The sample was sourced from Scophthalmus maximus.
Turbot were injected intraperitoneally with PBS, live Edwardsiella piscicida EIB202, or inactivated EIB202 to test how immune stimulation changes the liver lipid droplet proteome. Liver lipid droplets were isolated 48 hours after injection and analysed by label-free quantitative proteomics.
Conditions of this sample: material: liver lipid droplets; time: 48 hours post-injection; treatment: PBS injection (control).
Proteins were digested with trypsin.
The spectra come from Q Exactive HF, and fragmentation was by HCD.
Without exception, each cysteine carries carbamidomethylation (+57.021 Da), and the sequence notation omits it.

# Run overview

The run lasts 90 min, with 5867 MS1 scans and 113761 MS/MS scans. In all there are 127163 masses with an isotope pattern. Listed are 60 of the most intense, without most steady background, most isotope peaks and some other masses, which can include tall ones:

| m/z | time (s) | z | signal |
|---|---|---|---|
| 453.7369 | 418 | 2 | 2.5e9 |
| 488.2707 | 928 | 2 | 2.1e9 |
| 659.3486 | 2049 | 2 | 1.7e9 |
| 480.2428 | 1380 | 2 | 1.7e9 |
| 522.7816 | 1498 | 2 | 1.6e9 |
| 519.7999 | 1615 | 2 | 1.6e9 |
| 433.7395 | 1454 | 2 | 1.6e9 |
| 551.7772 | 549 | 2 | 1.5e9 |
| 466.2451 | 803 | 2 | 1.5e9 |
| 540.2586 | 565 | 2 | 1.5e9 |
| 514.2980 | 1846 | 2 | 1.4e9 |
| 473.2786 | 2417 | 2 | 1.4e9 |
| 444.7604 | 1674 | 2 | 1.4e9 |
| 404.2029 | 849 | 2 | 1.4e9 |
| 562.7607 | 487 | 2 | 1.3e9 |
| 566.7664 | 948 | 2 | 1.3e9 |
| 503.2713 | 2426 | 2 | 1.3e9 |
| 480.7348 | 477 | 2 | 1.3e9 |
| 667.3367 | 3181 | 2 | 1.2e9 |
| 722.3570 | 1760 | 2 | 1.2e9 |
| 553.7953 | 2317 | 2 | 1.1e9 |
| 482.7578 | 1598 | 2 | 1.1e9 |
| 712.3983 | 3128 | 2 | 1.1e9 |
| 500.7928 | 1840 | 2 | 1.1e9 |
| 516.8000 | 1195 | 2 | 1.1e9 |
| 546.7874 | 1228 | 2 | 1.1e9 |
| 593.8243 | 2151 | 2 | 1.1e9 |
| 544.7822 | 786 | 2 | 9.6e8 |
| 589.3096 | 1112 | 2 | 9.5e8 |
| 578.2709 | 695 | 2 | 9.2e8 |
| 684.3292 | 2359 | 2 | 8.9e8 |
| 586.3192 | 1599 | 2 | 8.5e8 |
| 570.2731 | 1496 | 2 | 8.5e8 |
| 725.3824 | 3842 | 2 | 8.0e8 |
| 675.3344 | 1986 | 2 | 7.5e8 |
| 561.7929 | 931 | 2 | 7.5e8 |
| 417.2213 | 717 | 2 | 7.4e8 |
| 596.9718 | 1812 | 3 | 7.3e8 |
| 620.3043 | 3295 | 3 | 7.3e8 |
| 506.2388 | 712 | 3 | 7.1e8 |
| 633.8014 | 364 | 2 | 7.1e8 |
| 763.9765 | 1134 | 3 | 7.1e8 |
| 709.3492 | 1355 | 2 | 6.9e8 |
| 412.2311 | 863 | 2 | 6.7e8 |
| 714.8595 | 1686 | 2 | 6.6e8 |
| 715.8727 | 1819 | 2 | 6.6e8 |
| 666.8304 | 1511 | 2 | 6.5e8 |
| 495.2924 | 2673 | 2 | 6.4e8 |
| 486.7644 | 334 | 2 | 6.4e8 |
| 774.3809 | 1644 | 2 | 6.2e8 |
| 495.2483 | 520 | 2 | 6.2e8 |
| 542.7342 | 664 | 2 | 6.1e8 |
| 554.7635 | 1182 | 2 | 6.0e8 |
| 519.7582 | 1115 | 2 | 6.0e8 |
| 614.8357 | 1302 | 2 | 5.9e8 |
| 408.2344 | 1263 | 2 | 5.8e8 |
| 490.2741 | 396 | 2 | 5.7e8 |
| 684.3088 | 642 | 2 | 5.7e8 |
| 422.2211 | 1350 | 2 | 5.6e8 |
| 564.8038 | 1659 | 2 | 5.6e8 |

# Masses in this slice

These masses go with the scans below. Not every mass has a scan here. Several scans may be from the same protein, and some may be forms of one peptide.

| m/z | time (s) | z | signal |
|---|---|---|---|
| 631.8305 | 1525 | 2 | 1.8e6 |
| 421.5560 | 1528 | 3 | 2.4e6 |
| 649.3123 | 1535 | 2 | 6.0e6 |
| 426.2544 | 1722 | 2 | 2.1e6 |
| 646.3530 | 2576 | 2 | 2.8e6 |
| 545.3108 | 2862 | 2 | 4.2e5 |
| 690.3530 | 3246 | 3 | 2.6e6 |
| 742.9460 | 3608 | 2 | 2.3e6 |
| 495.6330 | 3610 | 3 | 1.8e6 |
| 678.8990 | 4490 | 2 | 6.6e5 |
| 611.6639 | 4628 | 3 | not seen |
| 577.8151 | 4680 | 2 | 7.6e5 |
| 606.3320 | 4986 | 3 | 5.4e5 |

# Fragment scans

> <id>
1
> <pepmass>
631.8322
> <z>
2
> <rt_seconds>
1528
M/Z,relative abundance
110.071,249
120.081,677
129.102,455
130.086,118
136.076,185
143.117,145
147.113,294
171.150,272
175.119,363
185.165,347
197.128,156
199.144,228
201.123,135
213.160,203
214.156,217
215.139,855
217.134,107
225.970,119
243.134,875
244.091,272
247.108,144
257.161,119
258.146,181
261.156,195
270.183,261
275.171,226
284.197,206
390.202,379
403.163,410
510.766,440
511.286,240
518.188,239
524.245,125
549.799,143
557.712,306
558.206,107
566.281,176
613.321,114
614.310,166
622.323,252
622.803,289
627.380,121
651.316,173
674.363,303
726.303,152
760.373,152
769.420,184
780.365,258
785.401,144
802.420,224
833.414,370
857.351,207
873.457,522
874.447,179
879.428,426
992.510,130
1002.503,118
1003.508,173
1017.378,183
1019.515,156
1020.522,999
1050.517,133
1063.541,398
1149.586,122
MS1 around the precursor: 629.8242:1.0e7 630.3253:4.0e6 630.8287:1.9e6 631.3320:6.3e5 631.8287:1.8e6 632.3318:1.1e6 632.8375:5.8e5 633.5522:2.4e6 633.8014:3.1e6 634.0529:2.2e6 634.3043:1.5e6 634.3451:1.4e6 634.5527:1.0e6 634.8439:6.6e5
Ranked matches:
* LEFAQYHLNK (99%)
From: Equilibrative nucleoside transporter 2-like (F2P81_009553, A0A6A4T249)
Fragment assignments: [(110.071, "imm. H"), (120.081, "imm. F"), (129.102, "y1-18"), (130.086, "y1-17"), (136.076, "imm. Y"), (147.113, "y1"), (215.139, "a2"), (243.134, "b2"), (261.156, "y2"), (390.202, "b3"), (510.766, "y8^2"), (566.281, "y9-18^2"), (674.363, "y5"), (785.401, "y6-17"), (802.420, "y6"), (873.457, "y7"), (1002.503, "b8"), (1003.508, "y8-17"), (1020.522, "y8")]
Probably co-isolated: FPCMSDAYDR (2+), giving y1 175.119, y4 524.245, y6 726.303, y7 857.351, y8 1017.378

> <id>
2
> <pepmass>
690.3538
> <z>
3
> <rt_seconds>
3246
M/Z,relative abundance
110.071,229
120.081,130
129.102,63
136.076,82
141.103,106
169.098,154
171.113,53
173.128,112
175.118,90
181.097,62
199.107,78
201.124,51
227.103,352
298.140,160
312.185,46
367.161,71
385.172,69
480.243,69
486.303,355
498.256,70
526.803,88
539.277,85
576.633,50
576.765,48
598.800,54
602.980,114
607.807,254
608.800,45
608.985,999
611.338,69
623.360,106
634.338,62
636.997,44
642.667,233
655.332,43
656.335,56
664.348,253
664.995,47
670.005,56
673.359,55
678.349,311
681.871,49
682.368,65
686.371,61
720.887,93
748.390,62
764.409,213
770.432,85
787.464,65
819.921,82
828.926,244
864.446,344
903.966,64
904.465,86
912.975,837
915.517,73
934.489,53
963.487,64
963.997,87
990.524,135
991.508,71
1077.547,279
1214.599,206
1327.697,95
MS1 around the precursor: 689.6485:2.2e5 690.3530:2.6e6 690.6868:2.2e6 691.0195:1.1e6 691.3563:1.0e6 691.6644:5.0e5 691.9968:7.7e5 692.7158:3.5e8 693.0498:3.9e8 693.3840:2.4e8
Ranked matches:
* (+42.01)-TTPAESIIHSGYFHPTLR (99%)
From: porphobilinogen synthase (F2P81_015760, A0A6A4SF75)
Fragment assignments: [(110.071, "imm. H"), (120.081, "imm. F"), (136.076, "imm. Y"), (141.103, "internal PA-28"), (169.098, "internal PA"), (171.113, "internal TP-28"), (173.128, "internal SI-28"), (175.118, "y1"), (181.097, "internal TP-18"), (199.107, "internal TP"), (201.124, "internal SI"), (227.103, "b2-18"), (298.140, "internal PAE"), (312.185, "y5^2"), (385.172, "internal PAES"), (486.303, "y4"), (498.256, "internal PAESI"), (539.277, "y9^2"), (576.633, "y15^3"), (598.800, "y10-18^2"), (607.807, "y10^2"), (608.985, "y16^3"), (611.338, "internal PAESII"), (623.360, "y5"), (642.667, "y17^3"), (664.348, "y11^2"), (720.887, "y12^2"), (764.409, "y13^2"), (770.432, "y6"), (819.921, "y14-18^2"), (828.926, "y14^2"), (864.446, "y15^2"), (903.966, "y16-18^2"), (904.465, "y16-17^2"), (912.975, "y16^2"), (963.487, "y17^2"), (963.997, "y17^2+i"), (990.524, "y8"), (1077.547, "y9"), (1214.599, "y10"), (1327.697, "y11")]

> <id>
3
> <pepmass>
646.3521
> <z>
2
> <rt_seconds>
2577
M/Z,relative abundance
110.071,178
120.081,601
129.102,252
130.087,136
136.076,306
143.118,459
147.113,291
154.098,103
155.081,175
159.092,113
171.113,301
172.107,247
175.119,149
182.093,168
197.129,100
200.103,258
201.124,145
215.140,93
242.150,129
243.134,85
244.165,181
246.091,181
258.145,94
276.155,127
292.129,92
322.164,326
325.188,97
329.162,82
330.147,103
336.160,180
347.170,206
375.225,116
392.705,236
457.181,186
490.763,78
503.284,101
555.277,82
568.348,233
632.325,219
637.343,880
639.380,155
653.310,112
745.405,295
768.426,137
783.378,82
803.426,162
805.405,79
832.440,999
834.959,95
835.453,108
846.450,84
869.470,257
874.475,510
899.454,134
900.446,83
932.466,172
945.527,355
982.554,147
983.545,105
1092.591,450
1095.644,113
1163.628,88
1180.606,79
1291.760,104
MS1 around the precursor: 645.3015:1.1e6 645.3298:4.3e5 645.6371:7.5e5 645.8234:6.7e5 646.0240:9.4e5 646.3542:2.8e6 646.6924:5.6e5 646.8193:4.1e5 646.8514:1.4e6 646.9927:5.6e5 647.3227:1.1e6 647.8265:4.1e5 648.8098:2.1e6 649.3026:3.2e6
Ranked matches:
* QAFLSLEQVEK (90%)
From: Equilibrative nucleoside transporter 2-like (F2P81_009553, A0A6A4T249)
Fragment assignments: [(120.081, "imm. F"), (129.102, "y1-18"), (130.087, "y1-17"), (147.113, "y1"), (172.107, "a2"), (182.093, "b2-18"), (200.103, "b2"), (201.124, "internal LS"), (215.140, "internal LE-28"), (243.134, "internal LE"), (258.145, "y2-18"), (276.155, "y2"), (329.162, "b3-18"), (330.147, "b3-17"), (347.170, "b3"), (375.225, "y3"), (503.284, "y4"), (632.325, "y5"), (637.343, "precursor-18^2"), (745.405, "y6"), (832.440, "y7"), (899.454, "b8-18"), (900.446, "b8-17"), (945.527, "y8"), (1092.591, "y9"), (1163.628, "y10")]

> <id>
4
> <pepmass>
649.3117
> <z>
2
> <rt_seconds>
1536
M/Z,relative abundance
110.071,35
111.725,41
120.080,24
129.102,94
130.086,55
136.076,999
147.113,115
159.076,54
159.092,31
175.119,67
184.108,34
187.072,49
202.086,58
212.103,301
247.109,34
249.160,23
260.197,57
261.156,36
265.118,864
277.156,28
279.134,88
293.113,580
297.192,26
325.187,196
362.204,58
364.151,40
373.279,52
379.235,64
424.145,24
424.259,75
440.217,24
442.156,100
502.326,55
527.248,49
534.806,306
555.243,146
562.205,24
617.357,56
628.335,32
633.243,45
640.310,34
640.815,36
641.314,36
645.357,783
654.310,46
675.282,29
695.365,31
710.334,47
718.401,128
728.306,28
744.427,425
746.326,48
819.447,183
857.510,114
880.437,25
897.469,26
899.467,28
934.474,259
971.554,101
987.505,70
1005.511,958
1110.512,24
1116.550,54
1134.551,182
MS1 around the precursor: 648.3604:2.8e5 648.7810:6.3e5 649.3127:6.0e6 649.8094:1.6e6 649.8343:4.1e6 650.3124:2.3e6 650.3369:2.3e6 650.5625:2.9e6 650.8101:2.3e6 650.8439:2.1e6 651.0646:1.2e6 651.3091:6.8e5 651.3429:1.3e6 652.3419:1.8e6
Ranked matches:
* YEADTTDELLK (99%)
From: Equilibrative nucleoside transporter 2-like (F2P81_009553, A0A6A4T249)
Fragment assignments: [(129.102, "y1-18"), (130.086, "y1-17"), (136.076, "imm. Y"), (147.113, "y1"), (159.076, "internal AD-28"), (187.072, "internal AD"), (260.197, "y2"), (265.118, "a2"), (293.113, "b2"), (364.151, "b3"), (373.279, "y3"), (502.326, "y4"), (617.357, "y5"), (640.310, "precursor-18^2"), (640.815, "precursor-18^2+i"), (641.314, "precursor-18^2+2i"), (718.401, "y6"), (819.447, "y7"), (934.474, "y8"), (987.505, "y9-18"), (1005.511, "y9"), (1116.550, "y10-18"), (1134.551, "y10")]
Probably co-isolated: DDPNIVPSVTNK (2+), giving y2 261.156, y3 362.204, b4 442.156, b5 555.243, y6 645.357, b6 654.310, y7 744.427, y8 857.510, y9 971.554

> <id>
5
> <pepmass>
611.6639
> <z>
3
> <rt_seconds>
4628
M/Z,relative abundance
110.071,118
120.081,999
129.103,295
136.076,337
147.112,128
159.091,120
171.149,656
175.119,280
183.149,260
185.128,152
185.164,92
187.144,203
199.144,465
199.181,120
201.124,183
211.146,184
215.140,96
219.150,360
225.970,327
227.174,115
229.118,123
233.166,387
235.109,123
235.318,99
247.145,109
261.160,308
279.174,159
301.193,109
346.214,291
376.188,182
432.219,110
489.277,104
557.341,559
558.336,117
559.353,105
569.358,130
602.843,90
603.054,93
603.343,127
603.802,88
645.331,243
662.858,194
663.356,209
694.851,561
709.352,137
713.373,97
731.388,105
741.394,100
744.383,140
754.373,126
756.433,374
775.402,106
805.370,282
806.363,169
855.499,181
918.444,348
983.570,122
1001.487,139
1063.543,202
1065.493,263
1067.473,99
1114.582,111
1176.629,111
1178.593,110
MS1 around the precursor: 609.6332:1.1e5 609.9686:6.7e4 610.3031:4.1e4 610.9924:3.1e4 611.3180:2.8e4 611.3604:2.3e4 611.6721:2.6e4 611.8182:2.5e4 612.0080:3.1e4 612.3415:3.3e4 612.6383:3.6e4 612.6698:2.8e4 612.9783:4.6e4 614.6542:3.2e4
Ranked matches:
* VVFVPLLM(+15.99)LCNVQER (99%)
From: Equilibrative nucleoside transporter 2-like (F2P81_009553, A0A6A4T249)
Fragment assignments: [(120.081, "imm. F"), (171.149, "a2"), (175.119, "y1"), (199.144, "b2"), (346.214, "b3"), (432.219, "y3"), (645.331, "y5"), (662.858, "y11-64^2"), (663.356, "y11-64^2+i"), (694.851, "y11^2"), (744.383, "y12^2"), (805.370, "y6"), (918.444, "y7"), (1001.487, "y8-64"), (1065.493, "y8")]

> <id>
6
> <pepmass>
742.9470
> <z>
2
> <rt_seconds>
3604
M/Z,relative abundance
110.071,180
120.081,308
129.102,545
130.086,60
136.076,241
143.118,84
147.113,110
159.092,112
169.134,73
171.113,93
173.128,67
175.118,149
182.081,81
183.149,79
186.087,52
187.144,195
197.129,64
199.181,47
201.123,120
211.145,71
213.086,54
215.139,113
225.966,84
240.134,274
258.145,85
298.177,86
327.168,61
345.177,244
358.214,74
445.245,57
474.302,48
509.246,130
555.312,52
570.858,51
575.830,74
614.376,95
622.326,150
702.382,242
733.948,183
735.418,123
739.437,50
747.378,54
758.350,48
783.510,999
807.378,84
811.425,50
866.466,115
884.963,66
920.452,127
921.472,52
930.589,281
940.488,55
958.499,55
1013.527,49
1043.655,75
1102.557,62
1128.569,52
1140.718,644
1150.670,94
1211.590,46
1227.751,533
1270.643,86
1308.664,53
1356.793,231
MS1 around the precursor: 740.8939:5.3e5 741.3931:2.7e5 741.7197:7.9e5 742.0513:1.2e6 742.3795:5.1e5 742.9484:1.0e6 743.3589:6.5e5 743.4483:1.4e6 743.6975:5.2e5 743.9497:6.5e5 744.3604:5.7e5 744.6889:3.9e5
Ranked matches:
* KESPLFPVLVISR (99%)
From: Equilibrative nucleoside transporter 2-like (F2P81_009553, A0A6A4T249)
Fragment assignments: [(120.081, "imm. F"), (169.134, "internal PV-28"), (173.128, "internal IS-28"), (175.118, "y1"), (183.149, "internal PL-28"), (197.129, "internal PV"), (201.123, "internal IS"), (211.145, "internal PL"), (240.134, "b2-18"), (258.145, "b2"), (298.177, "internal SPL"), (327.168, "b3-18"), (345.177, "b3"), (358.214, "y3-17"), (445.245, "internal SPLF"), (474.302, "y4"), (555.312, "b5"), (570.858, "y10^2"), (614.376, "y11^2"), (702.382, "b6"), (733.948, "precursor-18^2"), (783.510, "y7"), (930.589, "y8"), (1043.655, "y9"), (1140.718, "y10"), (1227.751, "y11"), (1356.793, "y12")]

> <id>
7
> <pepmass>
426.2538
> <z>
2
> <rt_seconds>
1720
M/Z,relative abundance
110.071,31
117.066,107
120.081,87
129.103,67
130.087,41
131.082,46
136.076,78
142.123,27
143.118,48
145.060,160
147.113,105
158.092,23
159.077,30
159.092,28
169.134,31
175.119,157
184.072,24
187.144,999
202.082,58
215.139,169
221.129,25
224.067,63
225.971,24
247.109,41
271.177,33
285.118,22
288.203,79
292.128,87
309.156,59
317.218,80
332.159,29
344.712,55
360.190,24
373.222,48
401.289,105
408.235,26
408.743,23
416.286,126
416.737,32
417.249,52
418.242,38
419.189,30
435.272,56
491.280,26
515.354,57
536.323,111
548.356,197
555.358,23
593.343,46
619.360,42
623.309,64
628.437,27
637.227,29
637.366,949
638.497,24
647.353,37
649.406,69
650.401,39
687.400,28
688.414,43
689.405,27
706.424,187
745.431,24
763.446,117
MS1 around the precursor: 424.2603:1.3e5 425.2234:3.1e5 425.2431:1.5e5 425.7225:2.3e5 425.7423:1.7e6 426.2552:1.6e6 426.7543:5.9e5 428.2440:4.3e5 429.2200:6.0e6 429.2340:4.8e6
Ranked matches:
* TITTFIR (85%)
* something unlisted (15%)
From: Equilibrative nucleoside transporter 2-like (F2P81_009553, A0A6A4T249)
Fragment assignments: [(120.081, "imm. F"), (158.092, "y1-17"), (175.119, "y1"), (187.144, "a2"), (215.139, "b2"), (271.177, "y2-17"), (288.203, "y2"), (417.249, "precursor-18^2"), (418.242, "y3-17"), (435.272, "y3"), (536.323, "y4"), (619.360, "y5-18"), (637.366, "y5")]

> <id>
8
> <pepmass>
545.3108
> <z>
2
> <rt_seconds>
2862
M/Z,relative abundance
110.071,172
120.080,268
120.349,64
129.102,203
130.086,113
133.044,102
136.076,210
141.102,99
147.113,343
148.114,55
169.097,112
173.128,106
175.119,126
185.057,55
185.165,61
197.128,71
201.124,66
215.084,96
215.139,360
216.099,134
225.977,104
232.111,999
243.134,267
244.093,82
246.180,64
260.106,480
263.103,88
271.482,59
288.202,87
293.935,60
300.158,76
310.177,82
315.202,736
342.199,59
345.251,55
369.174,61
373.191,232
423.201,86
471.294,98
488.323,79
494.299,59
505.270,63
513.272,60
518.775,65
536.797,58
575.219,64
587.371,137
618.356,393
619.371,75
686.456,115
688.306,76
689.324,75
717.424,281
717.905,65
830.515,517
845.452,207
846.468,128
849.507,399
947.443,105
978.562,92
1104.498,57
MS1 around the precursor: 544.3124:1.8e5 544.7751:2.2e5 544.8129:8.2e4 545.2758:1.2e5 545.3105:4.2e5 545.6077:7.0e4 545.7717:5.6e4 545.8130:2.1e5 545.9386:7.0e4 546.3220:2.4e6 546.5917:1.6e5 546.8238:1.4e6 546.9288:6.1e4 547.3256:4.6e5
Ranked matches:
* CVLVFGVPAK (99%)
From: porphobilinogen synthase (F2P81_015760, A0A6A4SF75)
Fragment assignments: [(120.080, "imm. F"), (129.102, "y1-18"), (130.086, "y1-17"), (133.044, "a1"), (141.102, "internal PA-28"), (147.113, "y1"), (169.097, "internal PA"), (197.128, "internal VP"), (201.124, "y2-17"), (232.111, "a2"), (260.106, "b2"), (315.202, "y3"), (373.191, "b3"), (471.294, "y5"), (536.797, "precursor-17^2"), (618.356, "y6"), (717.424, "y7"), (830.515, "y8")]

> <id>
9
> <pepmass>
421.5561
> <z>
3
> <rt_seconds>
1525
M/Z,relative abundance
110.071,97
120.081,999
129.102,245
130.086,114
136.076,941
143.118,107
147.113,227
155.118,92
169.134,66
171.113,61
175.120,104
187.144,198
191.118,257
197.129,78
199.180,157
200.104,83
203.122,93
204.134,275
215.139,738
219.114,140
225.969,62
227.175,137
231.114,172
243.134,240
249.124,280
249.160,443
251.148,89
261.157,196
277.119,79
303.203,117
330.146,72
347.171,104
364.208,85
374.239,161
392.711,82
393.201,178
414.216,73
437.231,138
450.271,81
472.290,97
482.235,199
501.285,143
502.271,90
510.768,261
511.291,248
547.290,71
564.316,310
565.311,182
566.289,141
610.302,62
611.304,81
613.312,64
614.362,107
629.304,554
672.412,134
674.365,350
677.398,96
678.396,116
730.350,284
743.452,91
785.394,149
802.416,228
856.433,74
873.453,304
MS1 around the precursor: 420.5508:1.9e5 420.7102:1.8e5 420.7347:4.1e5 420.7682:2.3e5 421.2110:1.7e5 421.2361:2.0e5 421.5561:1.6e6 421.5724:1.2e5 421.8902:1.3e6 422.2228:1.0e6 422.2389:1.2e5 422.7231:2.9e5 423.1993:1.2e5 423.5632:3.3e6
The same neutral mass as scan 1, at another charge and at about the same time. Shared peaks include scan 1's b2, y1, y2, y5, y6, y7 and y8^2.
Ranked matches:
* LEFAQYHLNK (99%)
From: Equilibrative nucleoside transporter 2-like (F2P81_009553, A0A6A4T249)
Fragment assignments: [(110.071, "imm. H"), (120.081, "imm. F"), (129.102, "y1-18"), (130.086, "y1-17"), (136.076, "imm. Y"), (147.113, "y1"), (191.118, "internal FA-28"), (200.104, "internal AQ"), (215.139, "a2"), (219.114, "internal FA"), (243.134, "b2"), (249.124, "internal EF-28"), (251.148, "internal HL"), (261.157, "y2"), (277.119, "internal EF"), (347.171, "internal FAQ"), (374.239, "y3"), (393.201, "y6-17^2"), (414.216, "internal YHL"), (437.231, "y7^2"), (510.768, "y8^2"), (511.291, "y4"), (566.289, "y9-18^2"), (674.365, "y5"), (785.394, "y6-17"), (802.416, "y6"), (856.433, "y7-17"), (873.453, "y7")]

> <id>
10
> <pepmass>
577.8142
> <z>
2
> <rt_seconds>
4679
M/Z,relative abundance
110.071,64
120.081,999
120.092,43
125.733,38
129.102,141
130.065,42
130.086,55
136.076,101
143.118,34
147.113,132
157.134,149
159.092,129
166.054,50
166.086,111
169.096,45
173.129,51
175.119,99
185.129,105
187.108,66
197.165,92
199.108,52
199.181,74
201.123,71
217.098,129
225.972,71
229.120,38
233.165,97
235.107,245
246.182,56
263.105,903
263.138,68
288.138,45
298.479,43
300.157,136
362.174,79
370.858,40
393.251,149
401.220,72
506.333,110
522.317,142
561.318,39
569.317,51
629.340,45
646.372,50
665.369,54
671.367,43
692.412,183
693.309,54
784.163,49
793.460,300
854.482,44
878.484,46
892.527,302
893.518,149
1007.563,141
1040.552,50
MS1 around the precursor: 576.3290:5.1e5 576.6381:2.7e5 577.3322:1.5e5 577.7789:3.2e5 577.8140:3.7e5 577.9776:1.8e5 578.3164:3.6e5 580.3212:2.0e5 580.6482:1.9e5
Ranked matches:
* FDVTWLFVK (99%)
From: YTH domain-containing family protein (SMAX5B_014561, A0A2U9BZL0)
Fragment assignments: [(120.081, "imm. F"), (129.102, "y1-18"), (130.086, "y1-17"), (147.113, "y1"), (159.092, "imm. W"), (173.129, "internal VT-28"), (201.123, "internal VT"), (235.107, "a2"), (246.182, "y2"), (263.105, "b2"), (362.174, "b3"), (393.251, "y3"), (401.220, "internal TWL"), (506.333, "y4"), (692.412, "y5"), (793.460, "y6"), (892.527, "y7"), (1007.563, "y8")]

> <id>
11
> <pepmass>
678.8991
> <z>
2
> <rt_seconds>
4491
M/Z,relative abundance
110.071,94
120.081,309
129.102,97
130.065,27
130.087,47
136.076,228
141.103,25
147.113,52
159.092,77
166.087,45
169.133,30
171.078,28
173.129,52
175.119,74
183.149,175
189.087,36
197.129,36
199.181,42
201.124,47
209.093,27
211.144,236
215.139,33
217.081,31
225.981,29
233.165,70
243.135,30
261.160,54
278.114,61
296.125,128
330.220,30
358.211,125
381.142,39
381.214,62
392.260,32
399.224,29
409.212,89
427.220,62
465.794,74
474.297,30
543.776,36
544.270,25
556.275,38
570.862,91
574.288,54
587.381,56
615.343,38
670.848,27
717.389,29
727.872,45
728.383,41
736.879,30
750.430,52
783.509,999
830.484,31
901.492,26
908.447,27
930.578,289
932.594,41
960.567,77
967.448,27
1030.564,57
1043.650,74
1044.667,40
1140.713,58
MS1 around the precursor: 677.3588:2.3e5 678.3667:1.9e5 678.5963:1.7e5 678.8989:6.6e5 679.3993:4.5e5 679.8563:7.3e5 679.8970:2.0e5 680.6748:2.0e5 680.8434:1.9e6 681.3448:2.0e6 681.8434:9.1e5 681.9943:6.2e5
Against scan 6, the neutral mass is about 128.10 Da lighter. Recurring here: that scan's y1, y4, y7, y8, y9, y10 and y10^2. Shifted by that mass: that scan's b3 to 217.081 (b2 here), b5 to 427.220 (b4 here), b6 to 574.288 (b5 here).
Ranked matches:
* ESPLFPVLVISR (99%)
From: Equilibrative nucleoside transporter 2-like (F2P81_009553, A0A6A4T249)
Fragment assignments: [(120.081, "imm. F"), (169.133, "internal PV-28"), (173.129, "internal IS-28"), (175.119, "y1"), (183.149, "internal PL-28"), (189.087, "a2"), (197.129, "internal PV"), (201.124, "internal IS"), (211.144, "internal PL"), (217.081, "b2"), (233.165, "internal LF-28"), (261.160, "internal LF"), (296.125, "b3-18"), (358.211, "y3-17"), (392.260, "y7^2"), (399.224, "a4"), (409.212, "b4-18"), (427.220, "b4"), (465.794, "y8^2"), (474.297, "y4"), (556.275, "b5-18"), (570.862, "y10^2"), (574.288, "b5"), (587.381, "y5"), (783.509, "y7"), (930.578, "y8"), (1043.650, "y9"), (1140.713, "y10")]

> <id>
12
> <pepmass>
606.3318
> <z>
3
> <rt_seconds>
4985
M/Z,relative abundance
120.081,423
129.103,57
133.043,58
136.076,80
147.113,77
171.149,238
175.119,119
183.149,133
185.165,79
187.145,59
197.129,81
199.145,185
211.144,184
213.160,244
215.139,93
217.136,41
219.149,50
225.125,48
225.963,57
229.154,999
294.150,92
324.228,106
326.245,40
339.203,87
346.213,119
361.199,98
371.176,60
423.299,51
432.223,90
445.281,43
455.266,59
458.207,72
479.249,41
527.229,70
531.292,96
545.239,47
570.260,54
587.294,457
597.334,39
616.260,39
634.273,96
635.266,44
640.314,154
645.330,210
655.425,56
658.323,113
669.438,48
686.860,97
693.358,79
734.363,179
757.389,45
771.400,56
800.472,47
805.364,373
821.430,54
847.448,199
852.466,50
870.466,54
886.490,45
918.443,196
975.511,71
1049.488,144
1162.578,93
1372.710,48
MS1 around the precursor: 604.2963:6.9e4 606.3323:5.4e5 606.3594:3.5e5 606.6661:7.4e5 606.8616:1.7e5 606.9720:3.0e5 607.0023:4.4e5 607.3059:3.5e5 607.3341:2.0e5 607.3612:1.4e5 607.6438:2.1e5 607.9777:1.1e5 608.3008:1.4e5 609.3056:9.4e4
Against scan 5, the neutral mass is about 16.00 Da lighter. Shared peaks include that scan's b2, b3, y1, y3, y5, y6 and y7. Shifted by that mass, divided by the ion's charge: scan 5's y8 to 1049.488, y11^2 to 686.860.
Ranked matches:
* VVFVPLLMLCNVQER (99%)
From: Equilibrative nucleoside transporter 2-like (F2P81_009553, A0A6A4T249)
Fragment assignments: [(120.081, "imm. F"), (133.043, "imm. C(cam)"), (171.149, "a2"), (175.119, "y1"), (199.145, "b2"), (324.228, "internal PLL"), (346.213, "b3"), (423.299, "internal VPLL"), (432.223, "y3"), (445.281, "b4"), (531.292, "y4"), (645.330, "y5"), (655.425, "b6"), (686.860, "y11^2"), (805.364, "y6"), (918.443, "y7"), (1049.488, "y8"), (1162.578, "y9"), (1372.710, "y11")]
Probably co-isolated: ELEDFPLQLFPEWR (3+), giving y2 361.199, y4 587.294, b5 634.273, y5 734.363, y6 847.448, y7 975.511

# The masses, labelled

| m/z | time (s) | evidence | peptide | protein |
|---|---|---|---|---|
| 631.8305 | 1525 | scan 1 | LEFAQYHLNK | Equilibrative nucleoside transporter 2-like (A0A6A4T249) |
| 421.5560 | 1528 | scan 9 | LEFAQYHLNK | Equilibrative nucleoside transporter 2-like (A0A6A4T249) |
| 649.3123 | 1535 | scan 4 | YEADTTDELLK | Equilibrative nucleoside transporter 2-like (A0A6A4T249) |
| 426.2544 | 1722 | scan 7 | TITTFIR | Equilibrative nucleoside transporter 2-like (A0A6A4T249) |
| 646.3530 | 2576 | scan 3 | QAFLSLEQVEK | Equilibrative nucleoside transporter 2-like (A0A6A4T249) |
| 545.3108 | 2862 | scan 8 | CVLVFGVPAK | porphobilinogen synthase (A0A6A4SF75) |
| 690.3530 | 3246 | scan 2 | (+42.01)-TTPAESIIHSGYFHPTLR | porphobilinogen synthase (A0A6A4SF75) |
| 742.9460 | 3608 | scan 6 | KESPLFPVLVISR | Equilibrative nucleoside transporter 2-like (A0A6A4T249) |
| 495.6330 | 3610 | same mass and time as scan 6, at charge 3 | KESPLFPVLVISR | Equilibrative nucleoside transporter 2-like (A0A6A4T249) |
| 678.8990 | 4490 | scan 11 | ESPLFPVLVISR | Equilibrative nucleoside transporter 2-like (A0A6A4T249) |
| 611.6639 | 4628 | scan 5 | VVFVPLLM(+15.99)LCNVQER | Equilibrative nucleoside transporter 2-like (A0A6A4T249) |
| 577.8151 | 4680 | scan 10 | FDVTWLFVK | YTH domain-containing family protein (A0A2U9BZL0) |
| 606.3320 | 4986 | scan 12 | VVFVPLLMLCNVQER | Equilibrative nucleoside transporter 2-like (A0A6A4T249) |

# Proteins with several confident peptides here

- Scans 1, 3, 4, 5, 6, 7, 9, 11 and 12: 7 peptides of Equilibrative nucleoside transporter 2-like (F2P81_009553, A0A6A4T249). These scans cover residues 229-238, 242-252, 286-296, 365-371 and 375-402 of its 472 residues.
- Scans 2 and 8: 2 peptides of porphobilinogen synthase (F2P81_015760, A0A6A4SF75). These scans cover residues 2-19 and 77-86 of its 258 residues.